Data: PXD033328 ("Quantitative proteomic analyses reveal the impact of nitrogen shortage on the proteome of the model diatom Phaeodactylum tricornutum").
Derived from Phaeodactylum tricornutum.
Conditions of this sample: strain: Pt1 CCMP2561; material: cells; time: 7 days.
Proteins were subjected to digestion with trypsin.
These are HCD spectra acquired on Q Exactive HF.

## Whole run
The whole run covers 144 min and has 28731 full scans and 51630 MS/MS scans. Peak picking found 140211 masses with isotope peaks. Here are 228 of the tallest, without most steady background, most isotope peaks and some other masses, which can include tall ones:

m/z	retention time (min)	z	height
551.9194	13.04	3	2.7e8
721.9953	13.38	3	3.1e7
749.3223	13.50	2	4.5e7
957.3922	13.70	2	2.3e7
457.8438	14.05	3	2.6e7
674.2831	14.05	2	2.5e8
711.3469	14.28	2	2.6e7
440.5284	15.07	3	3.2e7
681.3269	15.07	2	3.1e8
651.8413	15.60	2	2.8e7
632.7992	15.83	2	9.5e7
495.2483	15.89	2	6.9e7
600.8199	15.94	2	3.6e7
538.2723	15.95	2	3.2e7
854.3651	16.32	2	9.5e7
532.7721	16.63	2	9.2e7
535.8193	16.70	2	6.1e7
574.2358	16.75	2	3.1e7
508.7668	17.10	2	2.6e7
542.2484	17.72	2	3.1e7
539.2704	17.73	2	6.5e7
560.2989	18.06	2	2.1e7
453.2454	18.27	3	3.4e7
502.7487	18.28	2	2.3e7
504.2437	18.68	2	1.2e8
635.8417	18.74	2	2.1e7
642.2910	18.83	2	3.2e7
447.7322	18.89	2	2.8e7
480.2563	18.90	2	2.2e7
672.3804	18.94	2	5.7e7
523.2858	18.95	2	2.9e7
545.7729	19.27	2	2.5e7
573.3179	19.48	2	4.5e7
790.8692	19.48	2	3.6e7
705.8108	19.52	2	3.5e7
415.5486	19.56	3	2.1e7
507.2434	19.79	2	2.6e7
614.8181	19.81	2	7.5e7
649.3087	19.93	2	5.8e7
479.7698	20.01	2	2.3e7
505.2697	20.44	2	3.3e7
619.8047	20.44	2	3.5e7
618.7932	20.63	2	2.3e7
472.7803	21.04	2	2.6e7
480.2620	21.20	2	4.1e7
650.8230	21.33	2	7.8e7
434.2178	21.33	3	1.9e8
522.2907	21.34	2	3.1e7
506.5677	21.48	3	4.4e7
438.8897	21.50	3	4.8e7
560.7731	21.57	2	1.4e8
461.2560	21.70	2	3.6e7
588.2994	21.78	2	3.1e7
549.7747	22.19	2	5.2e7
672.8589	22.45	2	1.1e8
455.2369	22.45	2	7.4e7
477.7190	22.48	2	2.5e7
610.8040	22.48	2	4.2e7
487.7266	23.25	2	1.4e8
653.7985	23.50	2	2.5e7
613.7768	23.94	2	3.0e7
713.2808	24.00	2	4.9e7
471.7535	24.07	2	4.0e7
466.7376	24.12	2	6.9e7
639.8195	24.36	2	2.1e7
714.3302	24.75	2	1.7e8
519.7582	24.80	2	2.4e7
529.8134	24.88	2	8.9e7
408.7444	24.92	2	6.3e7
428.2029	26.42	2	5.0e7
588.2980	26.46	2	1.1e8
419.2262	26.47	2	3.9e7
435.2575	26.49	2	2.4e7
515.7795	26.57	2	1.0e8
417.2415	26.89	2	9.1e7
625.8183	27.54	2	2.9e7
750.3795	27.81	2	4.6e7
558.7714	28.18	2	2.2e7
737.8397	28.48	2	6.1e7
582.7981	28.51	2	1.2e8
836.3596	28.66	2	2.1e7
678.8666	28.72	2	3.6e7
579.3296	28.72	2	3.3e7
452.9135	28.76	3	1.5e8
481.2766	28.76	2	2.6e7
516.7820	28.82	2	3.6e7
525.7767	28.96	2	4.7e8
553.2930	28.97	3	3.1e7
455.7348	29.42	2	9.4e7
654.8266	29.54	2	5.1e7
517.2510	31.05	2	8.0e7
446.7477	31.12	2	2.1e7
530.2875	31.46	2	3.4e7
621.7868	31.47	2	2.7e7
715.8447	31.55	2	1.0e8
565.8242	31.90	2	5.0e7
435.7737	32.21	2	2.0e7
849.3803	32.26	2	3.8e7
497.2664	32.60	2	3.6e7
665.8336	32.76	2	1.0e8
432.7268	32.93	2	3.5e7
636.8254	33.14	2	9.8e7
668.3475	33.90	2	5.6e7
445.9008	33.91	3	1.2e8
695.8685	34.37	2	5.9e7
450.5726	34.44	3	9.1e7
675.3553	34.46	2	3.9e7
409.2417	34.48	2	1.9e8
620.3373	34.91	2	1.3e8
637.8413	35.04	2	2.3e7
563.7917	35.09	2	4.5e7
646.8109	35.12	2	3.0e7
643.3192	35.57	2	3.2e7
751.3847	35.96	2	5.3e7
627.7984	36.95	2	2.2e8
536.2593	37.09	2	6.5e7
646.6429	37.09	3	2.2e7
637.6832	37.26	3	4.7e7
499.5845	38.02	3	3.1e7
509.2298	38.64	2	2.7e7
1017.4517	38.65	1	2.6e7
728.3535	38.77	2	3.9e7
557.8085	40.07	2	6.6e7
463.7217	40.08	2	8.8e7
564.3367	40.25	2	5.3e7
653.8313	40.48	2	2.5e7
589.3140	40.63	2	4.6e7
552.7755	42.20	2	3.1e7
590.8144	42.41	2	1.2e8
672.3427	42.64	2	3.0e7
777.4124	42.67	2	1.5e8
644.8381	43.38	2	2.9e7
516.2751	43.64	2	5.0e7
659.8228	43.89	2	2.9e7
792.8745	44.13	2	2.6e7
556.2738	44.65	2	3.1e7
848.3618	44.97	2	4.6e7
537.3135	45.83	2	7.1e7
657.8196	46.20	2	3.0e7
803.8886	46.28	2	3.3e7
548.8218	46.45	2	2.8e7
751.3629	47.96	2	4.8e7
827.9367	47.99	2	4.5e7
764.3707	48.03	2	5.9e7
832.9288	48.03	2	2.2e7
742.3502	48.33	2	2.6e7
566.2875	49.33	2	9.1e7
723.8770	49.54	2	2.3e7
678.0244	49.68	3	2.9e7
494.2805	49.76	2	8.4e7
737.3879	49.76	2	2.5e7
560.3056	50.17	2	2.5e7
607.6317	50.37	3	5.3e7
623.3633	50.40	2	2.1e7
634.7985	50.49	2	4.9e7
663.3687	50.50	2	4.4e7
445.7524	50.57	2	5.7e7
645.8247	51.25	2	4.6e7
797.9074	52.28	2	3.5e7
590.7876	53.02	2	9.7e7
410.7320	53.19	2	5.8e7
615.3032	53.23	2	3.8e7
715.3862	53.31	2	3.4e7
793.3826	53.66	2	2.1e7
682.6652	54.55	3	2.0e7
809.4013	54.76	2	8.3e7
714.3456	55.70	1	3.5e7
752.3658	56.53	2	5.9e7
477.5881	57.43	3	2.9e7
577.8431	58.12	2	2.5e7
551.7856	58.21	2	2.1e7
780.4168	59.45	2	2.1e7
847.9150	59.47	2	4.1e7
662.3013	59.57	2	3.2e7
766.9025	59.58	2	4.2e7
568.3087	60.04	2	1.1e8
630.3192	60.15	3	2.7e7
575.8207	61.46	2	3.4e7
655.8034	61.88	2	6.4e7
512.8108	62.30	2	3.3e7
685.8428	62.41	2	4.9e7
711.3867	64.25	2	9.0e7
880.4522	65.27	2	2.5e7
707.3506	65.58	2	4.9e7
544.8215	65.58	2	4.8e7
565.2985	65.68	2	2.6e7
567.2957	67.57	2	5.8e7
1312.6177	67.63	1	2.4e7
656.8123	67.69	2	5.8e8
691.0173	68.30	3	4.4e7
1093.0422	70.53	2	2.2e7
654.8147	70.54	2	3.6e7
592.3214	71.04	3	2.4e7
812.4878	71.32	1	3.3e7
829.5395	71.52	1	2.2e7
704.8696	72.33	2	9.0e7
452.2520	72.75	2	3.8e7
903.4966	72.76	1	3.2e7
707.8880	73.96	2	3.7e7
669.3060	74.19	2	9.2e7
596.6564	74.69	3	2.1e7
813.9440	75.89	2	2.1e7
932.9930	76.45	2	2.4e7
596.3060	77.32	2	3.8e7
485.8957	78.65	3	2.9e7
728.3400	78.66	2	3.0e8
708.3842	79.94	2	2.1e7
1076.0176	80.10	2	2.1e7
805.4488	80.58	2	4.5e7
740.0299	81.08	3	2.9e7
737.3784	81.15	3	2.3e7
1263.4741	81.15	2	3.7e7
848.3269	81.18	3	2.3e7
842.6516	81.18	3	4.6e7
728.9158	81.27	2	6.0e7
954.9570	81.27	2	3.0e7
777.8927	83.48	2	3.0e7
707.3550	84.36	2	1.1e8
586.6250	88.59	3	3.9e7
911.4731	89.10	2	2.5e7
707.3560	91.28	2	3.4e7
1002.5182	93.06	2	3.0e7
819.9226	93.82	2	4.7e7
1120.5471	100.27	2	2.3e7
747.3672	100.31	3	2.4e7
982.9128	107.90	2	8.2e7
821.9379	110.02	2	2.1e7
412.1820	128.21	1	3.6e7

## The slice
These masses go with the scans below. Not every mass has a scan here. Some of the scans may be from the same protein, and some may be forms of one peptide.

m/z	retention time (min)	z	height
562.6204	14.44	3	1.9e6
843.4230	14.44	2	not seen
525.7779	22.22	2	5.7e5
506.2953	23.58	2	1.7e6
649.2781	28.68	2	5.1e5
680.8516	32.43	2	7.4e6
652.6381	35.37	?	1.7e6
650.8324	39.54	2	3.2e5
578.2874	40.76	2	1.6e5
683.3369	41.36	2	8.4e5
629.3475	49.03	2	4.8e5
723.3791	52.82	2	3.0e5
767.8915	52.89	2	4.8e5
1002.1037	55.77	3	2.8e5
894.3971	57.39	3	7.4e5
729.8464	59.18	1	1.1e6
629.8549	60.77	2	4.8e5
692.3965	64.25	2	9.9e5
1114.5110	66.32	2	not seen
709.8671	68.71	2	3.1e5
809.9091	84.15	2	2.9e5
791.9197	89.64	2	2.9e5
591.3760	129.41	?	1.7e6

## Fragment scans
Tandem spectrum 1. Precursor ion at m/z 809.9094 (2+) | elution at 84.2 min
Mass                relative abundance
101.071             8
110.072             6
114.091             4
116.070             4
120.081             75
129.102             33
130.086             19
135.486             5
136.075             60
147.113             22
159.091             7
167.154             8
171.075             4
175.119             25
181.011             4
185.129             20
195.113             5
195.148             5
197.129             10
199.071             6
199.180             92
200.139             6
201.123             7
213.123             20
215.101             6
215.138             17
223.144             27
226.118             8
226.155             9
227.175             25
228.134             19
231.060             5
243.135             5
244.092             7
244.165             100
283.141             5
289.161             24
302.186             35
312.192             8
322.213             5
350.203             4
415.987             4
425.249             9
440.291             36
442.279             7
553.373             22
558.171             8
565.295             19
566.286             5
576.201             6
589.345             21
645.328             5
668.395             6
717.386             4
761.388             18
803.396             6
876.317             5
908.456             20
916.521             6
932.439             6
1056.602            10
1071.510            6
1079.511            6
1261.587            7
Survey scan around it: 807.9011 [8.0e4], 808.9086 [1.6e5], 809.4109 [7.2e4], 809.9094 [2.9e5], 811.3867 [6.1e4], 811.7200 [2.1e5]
Explained peaks: 147.11 y1, 244.17 y2, 440.29 y4, 553.37 y5, 668.40 y6, 916.52 y8, 1261.59 y11, 227.18 b2, 129.10 y1-H2O, 130.09 y1-NH3, 226.16 y2-H2O, 199.18 a2, 197.13 internal PV, 215.14 internal LE-CO, 231.06 internal DD, 243.14 internal LE, 120.08 immonium F
Likeliest peptide: LLEDDDTFDLPVPK via the M+2 peak 99%

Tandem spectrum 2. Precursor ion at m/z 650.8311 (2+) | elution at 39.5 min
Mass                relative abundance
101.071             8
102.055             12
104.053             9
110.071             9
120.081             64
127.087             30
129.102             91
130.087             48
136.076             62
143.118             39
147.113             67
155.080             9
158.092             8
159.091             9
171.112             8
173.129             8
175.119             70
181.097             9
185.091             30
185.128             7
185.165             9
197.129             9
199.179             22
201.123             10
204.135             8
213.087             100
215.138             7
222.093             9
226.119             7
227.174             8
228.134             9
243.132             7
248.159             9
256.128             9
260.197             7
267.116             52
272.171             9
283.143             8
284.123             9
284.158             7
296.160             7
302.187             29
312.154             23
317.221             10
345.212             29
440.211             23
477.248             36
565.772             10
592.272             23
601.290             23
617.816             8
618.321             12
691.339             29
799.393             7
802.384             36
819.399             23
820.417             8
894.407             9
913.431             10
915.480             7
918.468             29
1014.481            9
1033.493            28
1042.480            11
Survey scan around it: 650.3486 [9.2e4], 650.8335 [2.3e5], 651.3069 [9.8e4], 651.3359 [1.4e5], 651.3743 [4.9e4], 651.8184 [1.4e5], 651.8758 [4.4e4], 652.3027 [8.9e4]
Explained peaks: 147.11 y1, 260.20 y2, 317.22 y3, 477.25 y4, 592.27 y5, 691.34 y6, 819.40 y7, 918.47 y8, 1033.49 y9, 565.77 y10(2+), 171.11 b2, 129.10 y1-H2O, 130.09 y1-NH3, 802.38 y7-NH3, 143.12 a2, 312.15 internal VPD, 440.21 internal PDVQ, 101.07 immonium Q
Likeliest peptide: AVPDVQVDC[Carbamidomethyl]GLK 99%

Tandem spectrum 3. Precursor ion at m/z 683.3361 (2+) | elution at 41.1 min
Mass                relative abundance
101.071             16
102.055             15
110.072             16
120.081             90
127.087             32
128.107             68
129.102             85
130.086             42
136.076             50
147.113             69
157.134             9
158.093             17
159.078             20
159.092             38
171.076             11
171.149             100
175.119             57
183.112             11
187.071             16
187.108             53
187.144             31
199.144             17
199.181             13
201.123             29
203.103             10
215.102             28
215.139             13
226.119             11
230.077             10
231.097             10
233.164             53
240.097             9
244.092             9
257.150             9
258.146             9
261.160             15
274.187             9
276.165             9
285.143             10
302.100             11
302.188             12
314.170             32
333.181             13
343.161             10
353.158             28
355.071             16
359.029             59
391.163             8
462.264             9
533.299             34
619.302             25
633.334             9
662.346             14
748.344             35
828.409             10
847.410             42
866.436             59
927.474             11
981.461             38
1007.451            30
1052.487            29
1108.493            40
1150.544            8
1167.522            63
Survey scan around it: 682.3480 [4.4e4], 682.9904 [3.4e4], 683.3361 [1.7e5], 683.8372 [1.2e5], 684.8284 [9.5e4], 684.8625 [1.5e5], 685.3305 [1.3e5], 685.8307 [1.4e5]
Explained peaks: 175.12 y1, 276.17 y2, 462.26 y4, 533.30 y5, 662.35 y6, 866.44 y8, 981.46 y9, 1052.49 y10, 1167.52 y11, 199.14 b2, 314.17 b3, 158.09 y1-NH3, 171.15 a2, 244.09 internal ADG, 258.15 internal ASV, 391.16 internal ADGF, 102.06 immonium E, 120.08 immonium F
Likeliest peptide: VVDADGFEASVTR 99%

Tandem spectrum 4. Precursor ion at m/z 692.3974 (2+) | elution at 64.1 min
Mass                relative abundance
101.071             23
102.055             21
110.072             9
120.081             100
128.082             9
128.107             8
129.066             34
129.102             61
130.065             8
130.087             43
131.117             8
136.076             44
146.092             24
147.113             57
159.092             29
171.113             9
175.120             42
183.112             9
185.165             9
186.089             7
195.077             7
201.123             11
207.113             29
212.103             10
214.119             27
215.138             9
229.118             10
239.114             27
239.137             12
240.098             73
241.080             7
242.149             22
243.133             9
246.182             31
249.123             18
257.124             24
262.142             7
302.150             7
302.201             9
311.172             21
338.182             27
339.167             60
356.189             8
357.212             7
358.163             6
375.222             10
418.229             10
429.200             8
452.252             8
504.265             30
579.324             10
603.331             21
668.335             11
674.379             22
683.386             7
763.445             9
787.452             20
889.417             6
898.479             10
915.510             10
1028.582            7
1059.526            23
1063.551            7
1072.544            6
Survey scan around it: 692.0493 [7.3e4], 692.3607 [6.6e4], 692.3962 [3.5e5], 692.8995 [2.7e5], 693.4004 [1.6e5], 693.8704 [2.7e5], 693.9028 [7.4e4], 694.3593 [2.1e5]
Explained peaks: 147.11 y1, 246.18 y2, 375.22 y3, 504.27 y4, 603.33 y5, 674.38 y6, 787.45 y7, 915.51 y8, 1028.58 y9, 257.12 b2, 356.19 b3, 129.10 y1-H2O, 130.09 y1-NH3, 357.21 y3-H2O, 898.48 y8-NH3, 239.11 b2-H2O, 240.10 b2-NH3, 338.18 b3-H2O, 339.17 b3-NH3, 452.25 b4-NH3, 579.32 b5-H2O, 763.45 b7-H2O, 101.07 a1, 683.39 prec-H2O(2+), 171.11 internal AV, 201.12 internal VE-CO, 229.12 internal VE, 242.15 internal LQ, 102.06 immonium E
Likeliest peptide: QQVLQIAVEEVK 99%

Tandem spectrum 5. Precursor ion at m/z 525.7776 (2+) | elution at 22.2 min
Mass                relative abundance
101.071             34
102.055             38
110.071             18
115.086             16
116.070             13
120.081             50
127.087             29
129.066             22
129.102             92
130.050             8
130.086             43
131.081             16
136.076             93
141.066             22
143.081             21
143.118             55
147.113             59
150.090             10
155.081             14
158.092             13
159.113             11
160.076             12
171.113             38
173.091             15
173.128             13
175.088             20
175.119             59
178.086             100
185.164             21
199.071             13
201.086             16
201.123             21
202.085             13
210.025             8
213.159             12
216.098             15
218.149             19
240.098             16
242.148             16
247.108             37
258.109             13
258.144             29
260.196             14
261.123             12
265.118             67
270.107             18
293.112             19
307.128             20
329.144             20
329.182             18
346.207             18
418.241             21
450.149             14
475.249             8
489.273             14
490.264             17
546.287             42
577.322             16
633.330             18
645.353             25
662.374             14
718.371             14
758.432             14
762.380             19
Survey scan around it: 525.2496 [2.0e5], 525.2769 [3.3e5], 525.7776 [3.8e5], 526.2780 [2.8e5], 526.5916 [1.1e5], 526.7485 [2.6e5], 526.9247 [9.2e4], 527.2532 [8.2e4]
Explained peaks: 147.11 y1, 218.15 y2, 346.21 y3, 475.25 y4, 546.29 y5, 645.35 y6, 758.43 y7, 293.11 b2, 129.10 y1-H2O, 130.09 y1-NH3, 201.12 y2-NH3, 329.18 y3-NH3, 102.06 a1, 265.12 a2, 329.14 internal AEQ, 101.07 immonium Q, 136.08 immonium Y
Likeliest peptide: EYLVAEQAK 99%

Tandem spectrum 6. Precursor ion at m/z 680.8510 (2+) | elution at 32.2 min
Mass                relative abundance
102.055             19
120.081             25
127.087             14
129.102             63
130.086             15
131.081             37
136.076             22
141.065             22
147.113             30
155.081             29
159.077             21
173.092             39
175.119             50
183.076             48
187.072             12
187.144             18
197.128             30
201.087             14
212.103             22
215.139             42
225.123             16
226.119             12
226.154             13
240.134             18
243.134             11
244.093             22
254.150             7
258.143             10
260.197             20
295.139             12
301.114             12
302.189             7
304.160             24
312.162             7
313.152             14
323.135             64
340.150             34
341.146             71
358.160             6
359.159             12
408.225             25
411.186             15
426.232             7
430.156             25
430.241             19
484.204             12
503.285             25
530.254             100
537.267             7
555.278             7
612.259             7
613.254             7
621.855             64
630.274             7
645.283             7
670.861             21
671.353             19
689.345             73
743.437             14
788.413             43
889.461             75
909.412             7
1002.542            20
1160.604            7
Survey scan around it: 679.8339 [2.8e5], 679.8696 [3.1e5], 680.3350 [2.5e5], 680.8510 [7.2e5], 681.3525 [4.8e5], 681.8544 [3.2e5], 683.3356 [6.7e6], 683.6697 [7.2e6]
Explained peaks: 147.11 y1, 260.20 y2, 503.29 y4, 689.35 y6, 788.41 y7, 889.46 y8, 1002.54 y9, 1160.60 y11, 201.09 b2, 359.16 b4, 129.10 y1-H2O, 130.09 y1-NH3, 183.08 b2-H2O, 341.15 b4-H2O, 555.28 b6-H2O, 102.06 a1, 173.09 a2, 240.13 internal TVG-H2O, 258.14 internal TVG, 301.11 internal GEN, 430.16 internal GENE
Likeliest peptide: EAGTITVGENEIK 99%

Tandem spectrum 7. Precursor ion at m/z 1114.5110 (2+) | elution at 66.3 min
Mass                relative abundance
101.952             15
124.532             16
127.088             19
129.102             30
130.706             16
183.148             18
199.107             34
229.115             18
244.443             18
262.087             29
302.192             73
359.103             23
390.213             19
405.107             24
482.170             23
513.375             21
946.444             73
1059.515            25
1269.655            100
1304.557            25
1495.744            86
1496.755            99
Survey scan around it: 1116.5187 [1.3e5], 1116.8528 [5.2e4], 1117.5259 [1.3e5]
Explained peaks: 946.44 y7, 1059.52 y8, 1269.66 y10, 1495.74 y12, 199.11 a2, 405.11 internal C[Carbamidomethyl]ED, 1496.76 y12 M+1
Likeliest peptide: EPTC[Carbamidomethyl]EDPEPLLWQQEEAR via the M+1 peak 60%

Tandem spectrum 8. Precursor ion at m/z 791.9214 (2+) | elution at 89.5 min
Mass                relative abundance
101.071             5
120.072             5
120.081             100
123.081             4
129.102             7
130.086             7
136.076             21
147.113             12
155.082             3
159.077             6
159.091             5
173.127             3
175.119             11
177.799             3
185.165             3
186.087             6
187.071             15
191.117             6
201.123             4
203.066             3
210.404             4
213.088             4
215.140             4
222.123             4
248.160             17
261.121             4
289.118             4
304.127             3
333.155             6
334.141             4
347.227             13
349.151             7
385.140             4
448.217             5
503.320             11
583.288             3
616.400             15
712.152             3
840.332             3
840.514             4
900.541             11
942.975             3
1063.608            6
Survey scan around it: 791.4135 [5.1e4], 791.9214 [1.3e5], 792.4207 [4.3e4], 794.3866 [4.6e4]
Explained peaks: 147.11 y1, 248.16 y2, 347.23 y3, 503.32 y5, 616.40 y6, 900.54 y9, 1063.61 y10, 187.07 b2, 334.14 b3, 129.10 y1-H2O, 130.09 y1-NH3, 159.08 a2, 173.13 internal VT-CO, 186.09 internal GQ, 201.12 internal VT, 333.16 internal FGQ, 349.15 internal GQY, 448.22 internal YANV, 101.07 immonium Q, 120.08 immonium F, 136.08 immonium Y
Likeliest peptide: DAFGQYANVIGVVTK via the M+1 peak 99%

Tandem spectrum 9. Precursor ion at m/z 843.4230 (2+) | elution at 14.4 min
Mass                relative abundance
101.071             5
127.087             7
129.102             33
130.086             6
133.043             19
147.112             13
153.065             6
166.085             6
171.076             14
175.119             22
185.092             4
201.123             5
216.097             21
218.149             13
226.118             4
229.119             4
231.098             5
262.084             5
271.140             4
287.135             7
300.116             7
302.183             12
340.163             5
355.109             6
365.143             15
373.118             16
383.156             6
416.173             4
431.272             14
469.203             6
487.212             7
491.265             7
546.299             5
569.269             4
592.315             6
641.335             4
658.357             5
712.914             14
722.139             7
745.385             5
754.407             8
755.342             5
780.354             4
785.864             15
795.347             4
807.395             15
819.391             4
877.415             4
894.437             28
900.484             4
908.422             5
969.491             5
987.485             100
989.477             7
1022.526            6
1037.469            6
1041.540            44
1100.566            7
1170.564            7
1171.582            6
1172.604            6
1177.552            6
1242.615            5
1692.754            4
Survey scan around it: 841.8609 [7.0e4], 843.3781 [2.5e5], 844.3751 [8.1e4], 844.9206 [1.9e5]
Explained peaks: 175.12 y1, 431.27 y3, 546.30 y4, 819.39 y7, 987.49 y9, 1100.57 y10, 229.12 b2, 201.12 a2, 226.12 internal PAG, 271.14 internal QAA, 287.14 internal SQA, 487.21 internal DDQK, 101.07 immonium Q
Likeliest peptide: VESQAAIPAGTDDQKR 90%

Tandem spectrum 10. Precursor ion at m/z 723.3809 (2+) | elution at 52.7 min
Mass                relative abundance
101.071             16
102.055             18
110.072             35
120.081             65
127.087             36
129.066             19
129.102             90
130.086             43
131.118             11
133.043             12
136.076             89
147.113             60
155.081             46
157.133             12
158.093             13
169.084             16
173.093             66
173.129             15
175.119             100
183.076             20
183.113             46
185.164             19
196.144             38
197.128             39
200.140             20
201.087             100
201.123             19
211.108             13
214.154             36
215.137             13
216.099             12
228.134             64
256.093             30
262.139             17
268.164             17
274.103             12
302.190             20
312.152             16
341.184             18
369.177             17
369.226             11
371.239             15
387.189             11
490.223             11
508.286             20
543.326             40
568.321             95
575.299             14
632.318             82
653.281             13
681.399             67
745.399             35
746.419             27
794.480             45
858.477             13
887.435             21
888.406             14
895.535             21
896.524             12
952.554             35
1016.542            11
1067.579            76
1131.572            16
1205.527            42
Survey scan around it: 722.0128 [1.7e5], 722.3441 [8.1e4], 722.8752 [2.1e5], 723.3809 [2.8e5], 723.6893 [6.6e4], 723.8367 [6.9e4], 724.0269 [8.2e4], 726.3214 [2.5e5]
Explained peaks: 175.12 y1, 371.24 y3, 575.30 y5, 632.32 y6, 745.40 y7, 858.48 y8, 1016.54 y10, 1131.57 y11, 201.09 b2, 158.09 y1-NH3, 568.32 y6-CH4SO, 681.40 y7-CH4SO, 794.48 y8-CH4SO, 895.54 y9-CH4SO, 952.55 y10-CH4SO, 1067.58 y11-CH4SO, 183.08 b2-H2O, 102.06 a1, 173.09 a2, 228.13 internal LGG, 256.09 internal N[Deamidated]GT-H2O, 274.10 internal N[Deamidated]GT, 387.19 internal LN[Deamidated]GT
Likeliest peptide: EALN[Deamidated]GTLLGGM[Oxidation]PVR via the M+1 peak 90%

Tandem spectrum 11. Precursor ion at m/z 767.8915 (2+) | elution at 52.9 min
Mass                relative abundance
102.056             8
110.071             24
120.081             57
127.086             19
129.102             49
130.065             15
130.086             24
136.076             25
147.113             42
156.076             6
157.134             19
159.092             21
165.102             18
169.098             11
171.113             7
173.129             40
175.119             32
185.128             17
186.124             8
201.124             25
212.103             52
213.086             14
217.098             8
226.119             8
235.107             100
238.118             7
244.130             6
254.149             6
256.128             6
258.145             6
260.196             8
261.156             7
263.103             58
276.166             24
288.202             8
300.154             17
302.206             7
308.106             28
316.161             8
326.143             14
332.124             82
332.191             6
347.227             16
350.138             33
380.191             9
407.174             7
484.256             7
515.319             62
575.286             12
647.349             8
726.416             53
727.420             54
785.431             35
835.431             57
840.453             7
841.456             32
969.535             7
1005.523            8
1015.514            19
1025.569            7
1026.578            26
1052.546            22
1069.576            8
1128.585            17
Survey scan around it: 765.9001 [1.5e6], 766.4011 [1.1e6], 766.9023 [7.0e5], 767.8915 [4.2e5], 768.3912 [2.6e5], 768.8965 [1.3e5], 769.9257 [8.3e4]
Explained peaks: 147.11 y1, 261.16 y2, 332.19 y3, 835.43 y8, 1005.52 y10, 185.13 b2, 300.15 b3, 129.10 y1-H2O, 130.09 y1-NH3, 244.13 y2-NH3, 157.13 a2, 102.06 immonium E, 120.08 immonium F
Likeliest peptide: IADETGLPFTSAANK 99%

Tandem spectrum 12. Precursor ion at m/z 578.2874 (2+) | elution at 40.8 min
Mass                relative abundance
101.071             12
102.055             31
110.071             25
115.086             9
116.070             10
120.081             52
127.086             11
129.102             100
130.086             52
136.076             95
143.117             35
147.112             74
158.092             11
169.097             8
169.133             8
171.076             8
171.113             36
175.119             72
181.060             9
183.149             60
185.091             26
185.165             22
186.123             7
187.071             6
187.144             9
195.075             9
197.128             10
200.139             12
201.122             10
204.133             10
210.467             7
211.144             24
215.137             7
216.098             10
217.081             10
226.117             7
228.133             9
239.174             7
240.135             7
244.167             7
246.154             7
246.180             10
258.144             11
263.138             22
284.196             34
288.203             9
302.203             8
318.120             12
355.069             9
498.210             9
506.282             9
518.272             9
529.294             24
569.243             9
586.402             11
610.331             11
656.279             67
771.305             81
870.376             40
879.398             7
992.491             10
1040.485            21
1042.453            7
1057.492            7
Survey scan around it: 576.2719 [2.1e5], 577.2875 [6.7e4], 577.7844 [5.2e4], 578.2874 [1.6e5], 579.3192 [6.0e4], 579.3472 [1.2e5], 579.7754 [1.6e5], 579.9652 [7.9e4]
Explained peaks: 175.12 y1, 498.21 y3, 569.24 y4, 656.28 y5, 771.31 y6, 870.38 y7, 1040.49 y9, 171.11 b2, 284.20 b3, 158.09 y1-NH3, 318.12 y2-NH3, 143.12 a2, 136.08 immonium Y
Likeliest peptide: LGLVDSAYC[Carbamidomethyl]R via the M+2 peak 99%

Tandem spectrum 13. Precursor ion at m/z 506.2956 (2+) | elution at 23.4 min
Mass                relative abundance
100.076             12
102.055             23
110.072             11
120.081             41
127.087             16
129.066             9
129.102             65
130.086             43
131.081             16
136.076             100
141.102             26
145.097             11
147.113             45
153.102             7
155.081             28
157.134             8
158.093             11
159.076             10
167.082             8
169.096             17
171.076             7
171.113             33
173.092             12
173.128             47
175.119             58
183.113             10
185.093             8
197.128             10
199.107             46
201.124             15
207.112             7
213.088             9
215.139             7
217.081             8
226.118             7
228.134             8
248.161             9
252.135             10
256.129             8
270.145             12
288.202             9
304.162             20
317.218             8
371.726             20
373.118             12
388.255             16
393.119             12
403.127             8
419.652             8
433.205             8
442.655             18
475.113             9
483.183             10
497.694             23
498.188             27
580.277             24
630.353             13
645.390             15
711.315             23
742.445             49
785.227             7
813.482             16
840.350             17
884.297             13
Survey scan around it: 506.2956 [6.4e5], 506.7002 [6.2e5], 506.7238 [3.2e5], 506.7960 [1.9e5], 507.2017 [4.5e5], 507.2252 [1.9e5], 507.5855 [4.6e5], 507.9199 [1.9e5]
Explained peaks: 147.11 y1, 317.22 y3, 388.26 y4, 645.39 y7, 742.45 y8, 371.73 y8(2+), 813.48 y9, 199.11 b2, 270.15 b3, 129.10 y1-H2O, 130.09 y1-NH3, 252.14 b3-H2O, 171.11 a2, 226.12 internal APG, 228.13 internal VAG, 256.13 internal PGT
Likeliest peptide: TPAPGTVAGLK 99%

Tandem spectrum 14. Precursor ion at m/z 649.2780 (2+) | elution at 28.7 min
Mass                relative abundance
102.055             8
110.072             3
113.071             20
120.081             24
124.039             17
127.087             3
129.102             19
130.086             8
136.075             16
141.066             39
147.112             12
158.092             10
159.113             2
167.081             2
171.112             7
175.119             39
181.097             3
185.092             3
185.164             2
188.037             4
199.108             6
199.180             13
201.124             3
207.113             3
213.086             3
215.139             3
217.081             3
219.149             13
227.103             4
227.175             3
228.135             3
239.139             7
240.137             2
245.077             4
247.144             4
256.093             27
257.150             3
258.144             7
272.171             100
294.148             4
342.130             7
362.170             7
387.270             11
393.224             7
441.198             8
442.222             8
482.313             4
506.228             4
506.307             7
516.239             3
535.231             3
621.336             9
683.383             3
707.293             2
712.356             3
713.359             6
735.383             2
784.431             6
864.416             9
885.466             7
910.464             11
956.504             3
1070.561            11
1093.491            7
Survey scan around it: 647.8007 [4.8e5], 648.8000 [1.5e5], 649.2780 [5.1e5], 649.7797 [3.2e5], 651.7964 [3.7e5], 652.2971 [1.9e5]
Explained peaks: 175.12 y1, 393.22 y3, 506.31 y4, 621.34 y5, 735.38 y6, 864.42 y7, 1093.49 y9, 158.09 y1-NH3, 141.07 b2-CH4SO, 102.06 immonium E, 120.08 immonium F
Likeliest peptide: GM[Oxidation]NDENDLAFR 99%

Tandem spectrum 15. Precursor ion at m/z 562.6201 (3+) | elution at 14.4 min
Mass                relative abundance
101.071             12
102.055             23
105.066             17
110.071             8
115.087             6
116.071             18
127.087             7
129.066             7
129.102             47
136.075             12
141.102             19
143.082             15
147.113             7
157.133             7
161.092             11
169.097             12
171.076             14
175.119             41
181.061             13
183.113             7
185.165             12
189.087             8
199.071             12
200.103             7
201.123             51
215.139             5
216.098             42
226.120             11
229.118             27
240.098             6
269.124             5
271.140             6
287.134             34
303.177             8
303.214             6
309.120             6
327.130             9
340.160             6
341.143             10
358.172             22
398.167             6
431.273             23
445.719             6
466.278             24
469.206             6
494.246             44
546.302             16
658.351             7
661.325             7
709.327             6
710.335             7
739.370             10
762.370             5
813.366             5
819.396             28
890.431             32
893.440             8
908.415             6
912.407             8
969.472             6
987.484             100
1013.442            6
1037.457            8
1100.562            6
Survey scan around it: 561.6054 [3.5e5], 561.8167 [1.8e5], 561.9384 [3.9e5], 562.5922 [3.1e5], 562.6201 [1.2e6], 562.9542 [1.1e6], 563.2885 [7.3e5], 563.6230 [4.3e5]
The same neutral mass as scan 9, at another charge and at about the same time. The peaks in common include scan 9's b2, y1, y3, y4, y7, y9 and y10.
Explained peaks: 175.12 y1, 303.21 y2, 431.27 y3, 546.30 y4, 661.33 y5, 762.37 y6, 819.40 y7, 890.43 y8, 445.72 y8(2+), 987.48 y9, 494.25 y9(2+), 1100.56 y10, 229.12 b2, 969.47 y9-H2O, 201.12 a2, 115.09 internal AA-CO, 129.07 internal AG, 141.10 internal PA-CO, 143.08 internal AA, 169.10 internal PA, 200.10 internal QA, 216.10 internal SQ, 226.12 internal PAG, 269.12 internal SQA-H2O, 271.14 internal QAA, 287.13 internal SQA, 358.17 internal SQAA, 101.07 immonium Q, 102.06 immonium E
Likeliest peptide: VESQAAIPAGTDDQKR 99%

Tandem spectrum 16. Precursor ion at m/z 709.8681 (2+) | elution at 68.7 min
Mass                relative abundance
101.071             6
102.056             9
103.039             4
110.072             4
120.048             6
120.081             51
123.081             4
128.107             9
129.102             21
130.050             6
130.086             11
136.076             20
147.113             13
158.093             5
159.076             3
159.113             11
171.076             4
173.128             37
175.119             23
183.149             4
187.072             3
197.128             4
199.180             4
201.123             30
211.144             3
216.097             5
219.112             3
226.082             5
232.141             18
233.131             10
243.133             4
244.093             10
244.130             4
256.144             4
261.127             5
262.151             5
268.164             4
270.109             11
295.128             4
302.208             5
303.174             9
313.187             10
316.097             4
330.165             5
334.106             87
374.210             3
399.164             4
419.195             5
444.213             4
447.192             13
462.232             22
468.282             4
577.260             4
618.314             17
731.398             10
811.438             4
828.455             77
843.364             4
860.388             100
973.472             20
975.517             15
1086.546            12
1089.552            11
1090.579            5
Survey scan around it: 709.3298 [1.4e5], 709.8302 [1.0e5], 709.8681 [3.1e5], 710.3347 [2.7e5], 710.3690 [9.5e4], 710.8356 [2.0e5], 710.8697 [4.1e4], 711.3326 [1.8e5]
Explained peaks: 175.12 y1, 262.15 y2, 618.31 y6, 731.40 y7, 828.46 y8, 975.52 y9, 1089.55 y10, 201.12 b2, 330.17 b3, 444.21 b4, 158.09 y1-NH3, 811.44 y8-NH3, 173.13 a2, 268.16 internal PIG, 102.06 immonium E, 120.08 immonium F
Likeliest peptide: SLENFPIGGIESR 99%

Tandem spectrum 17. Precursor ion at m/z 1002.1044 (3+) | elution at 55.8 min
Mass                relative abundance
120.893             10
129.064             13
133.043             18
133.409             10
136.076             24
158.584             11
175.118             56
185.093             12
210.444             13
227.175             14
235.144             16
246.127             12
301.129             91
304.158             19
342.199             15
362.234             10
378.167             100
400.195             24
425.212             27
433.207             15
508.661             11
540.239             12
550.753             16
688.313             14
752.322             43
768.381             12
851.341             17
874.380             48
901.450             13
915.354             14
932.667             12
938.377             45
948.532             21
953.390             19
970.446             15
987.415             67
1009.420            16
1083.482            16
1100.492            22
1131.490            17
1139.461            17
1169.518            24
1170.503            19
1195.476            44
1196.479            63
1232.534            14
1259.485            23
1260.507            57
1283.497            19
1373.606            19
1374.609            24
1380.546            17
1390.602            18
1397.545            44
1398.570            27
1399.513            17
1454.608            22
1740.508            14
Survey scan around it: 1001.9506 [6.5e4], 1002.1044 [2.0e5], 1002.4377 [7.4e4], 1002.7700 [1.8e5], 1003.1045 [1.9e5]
Explained peaks: 175.12 y1, 304.16 y2, 433.21 y3, 915.35 y7, 1259.49 y11, 301.13 b2, 400.20 b3, 987.42 b9, 1100.49 b10, 550.75 b10(2+), 1260.51 b11, 1373.61 b12, 1009.42 y9-CH4SO, 1454.61 y14-CH4SO, 1083.48 b10-NH3, 1232.53 a11, 133.04 immonium C(cam), 136.08 immonium Y, 1374.61 b12 M+1
Likeliest peptide: YHVEAGTDNLC[Carbamidomethyl]ILGTTGEASSM[Oxidation]TM[Oxidation]EER 90%

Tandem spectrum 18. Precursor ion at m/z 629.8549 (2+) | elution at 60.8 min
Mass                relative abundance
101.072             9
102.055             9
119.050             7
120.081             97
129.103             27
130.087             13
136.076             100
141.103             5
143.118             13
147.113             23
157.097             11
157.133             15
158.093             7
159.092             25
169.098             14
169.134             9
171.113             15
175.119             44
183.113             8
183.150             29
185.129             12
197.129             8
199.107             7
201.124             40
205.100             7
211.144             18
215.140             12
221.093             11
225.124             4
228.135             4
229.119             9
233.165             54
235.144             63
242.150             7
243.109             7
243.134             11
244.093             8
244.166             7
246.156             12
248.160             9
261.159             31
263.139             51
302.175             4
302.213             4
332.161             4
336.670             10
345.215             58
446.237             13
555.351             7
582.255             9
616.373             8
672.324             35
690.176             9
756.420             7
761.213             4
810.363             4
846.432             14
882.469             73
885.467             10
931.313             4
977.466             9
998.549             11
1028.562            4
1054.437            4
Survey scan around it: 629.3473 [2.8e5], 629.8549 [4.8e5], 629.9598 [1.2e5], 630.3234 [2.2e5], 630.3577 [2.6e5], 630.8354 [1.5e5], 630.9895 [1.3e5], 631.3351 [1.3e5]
Explained peaks: 147.11 y1, 248.16 y2, 345.22 y3, 555.35 y5, 756.42 y7, 885.47 y8, 998.55 y9, 261.16 b2, 129.10 y1-H2O, 130.09 y1-NH3, 233.17 a2, 102.06 immonium E, 120.08 immonium F
Likeliest peptide: LFLESNPIPTK 99%

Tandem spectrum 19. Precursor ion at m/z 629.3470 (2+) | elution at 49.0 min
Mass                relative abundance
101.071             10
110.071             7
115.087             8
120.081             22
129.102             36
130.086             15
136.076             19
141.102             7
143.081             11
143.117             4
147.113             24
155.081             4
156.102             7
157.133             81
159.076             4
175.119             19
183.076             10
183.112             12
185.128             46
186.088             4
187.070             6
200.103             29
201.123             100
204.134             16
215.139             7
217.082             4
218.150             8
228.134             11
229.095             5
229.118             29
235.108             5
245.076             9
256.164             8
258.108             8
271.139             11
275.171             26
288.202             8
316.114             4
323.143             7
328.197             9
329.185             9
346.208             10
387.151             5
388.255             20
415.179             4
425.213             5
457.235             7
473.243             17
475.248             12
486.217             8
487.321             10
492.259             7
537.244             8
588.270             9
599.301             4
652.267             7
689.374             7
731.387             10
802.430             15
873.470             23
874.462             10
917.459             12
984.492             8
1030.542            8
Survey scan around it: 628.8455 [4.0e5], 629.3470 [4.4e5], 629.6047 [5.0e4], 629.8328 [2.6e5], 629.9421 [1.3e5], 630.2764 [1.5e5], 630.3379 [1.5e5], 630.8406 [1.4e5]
Explained peaks: 147.11 y1, 204.13 y2, 275.17 y3, 388.26 y4, 487.32 y5, 731.39 y7, 802.43 y8, 873.47 y9, 185.13 b2, 256.16 b3, 129.10 y1-H2O, 130.09 y1-NH3, 984.49 y10-NH3, 492.26 y10-H2O(2+), 157.13 a2, 258.11 internal AAD, 271.14 internal AQA, 316.11 internal ADE, 387.15 internal AADE, 415.18 internal ADEV, 101.07 immonium Q
Likeliest peptide: AIAQAADEVLAGK via the M+1 peak 99%

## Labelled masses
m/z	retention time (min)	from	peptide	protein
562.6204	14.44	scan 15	VESQAAIPAGTDDQKR	Uncharacterized protein (B7FUQ4)
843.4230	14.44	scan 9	VESQAAIPAGTDDQKR	Uncharacterized protein (B7FUQ4)
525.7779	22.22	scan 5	EYLVAEQAK	C2H2-type domain-containing protein (A0A8J9X3M1)
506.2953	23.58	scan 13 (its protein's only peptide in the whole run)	TPAPGTVAGLK	NADH dehydrogenase [ubiquinone] 1 alpha subcomplex subunit 11 (A0A8J9T309) (rests on one peptide)
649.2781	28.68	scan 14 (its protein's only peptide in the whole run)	GM[Oxidation]NDENDLAFR	Uncharacterized protein (A0A8J9XBR2) (rests on one peptide)
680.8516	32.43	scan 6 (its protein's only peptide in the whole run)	EAGTITVGENEIK	GapC4 (rests on one peptide)
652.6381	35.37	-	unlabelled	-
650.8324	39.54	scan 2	AVPDVQVDC[Carbamidomethyl]GLK	C2H2-type domain-containing protein (A0A8J9X3M1)
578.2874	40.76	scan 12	LGLVDSAYC[Carbamidomethyl]R via the M+2 peak	4-hydroxy-tetrahydrodipicolinate synthase (A0A8J9TFA1)
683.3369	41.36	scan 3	VVDADGFEASVTR	Uncharacterized protein (B7FUQ4)
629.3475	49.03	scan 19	AIAQAADEVLAGK via the M+1 peak	Fum
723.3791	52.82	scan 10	EALN[Deamidated]GTLLGGM[Oxidation]PVR via the M+1 peak	Uncharacterized protein (B7FUQ4)
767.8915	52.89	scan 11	IADETGLPFTSAANK	Fum
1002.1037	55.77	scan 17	YHVEAGTDNLC[Carbamidomethyl]ILGTTGEASSM[Oxidation]TM[Oxidation]EER	4-hydroxy-tetrahydrodipicolinate synthase (A0A8J9TFA1)
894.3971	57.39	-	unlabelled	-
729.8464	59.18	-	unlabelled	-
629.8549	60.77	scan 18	LFLESNPIPTK	4-hydroxy-tetrahydrodipicolinate synthase (A0A8J9TFA1)
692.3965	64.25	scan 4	QQVLQIAVEEVK	4-hydroxy-tetrahydrodipicolinate synthase (A0A8J9TFA1)
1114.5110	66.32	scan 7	EPTC[Carbamidomethyl]EDPEPLLWQQEEAR via the M+1 peak (uncertain)	C2H2-type domain-containing protein (A0A8J9X3M1), if the peptide is right
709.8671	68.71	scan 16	SLENFPIGGIESR	Fum
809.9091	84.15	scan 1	LLEDDDTFDLPVPK via the M+2 peak	Uncharacterized protein (B7FUQ4)
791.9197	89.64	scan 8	DAFGQYANVIGVVTK via the M+1 peak	Uncharacterized protein (B7FUQ4)
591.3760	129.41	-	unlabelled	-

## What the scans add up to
- Scans 1, 3, 8, 9, 10 and 15: 5 peptides of Uncharacterized protein (PHATRDRAFT_34096, B7FUQ4). These scans cover residues 24-36, 99-114, 396-409, 697-710 and 836-850 of its 929 residues.
- Scans 2 and 5: 2 peptides of C2H2-type domain-containing protein (PTTT1_LOCUS23395, A0A8J9X3M1). These scans cover residues 590-598 and 615-626 of its 738 residues. Scan 7 may belong here too.
- Scans 4, 12, 17 and 18: 4 peptides of 4-hydroxy-tetrahydrodipicolinate synthase (PTTT1_LOCUS53308, A0A8J9TFA1). These scans cover residues 31-69, 243-253 and 259-268 of its 293 residues.
- Scans 11, 16 and 19: 3 peptides of fumarate hydratase (Fum, B7G0H8). These scans cover residues 19-31, 64-76 and 242-256 of its 462 residues.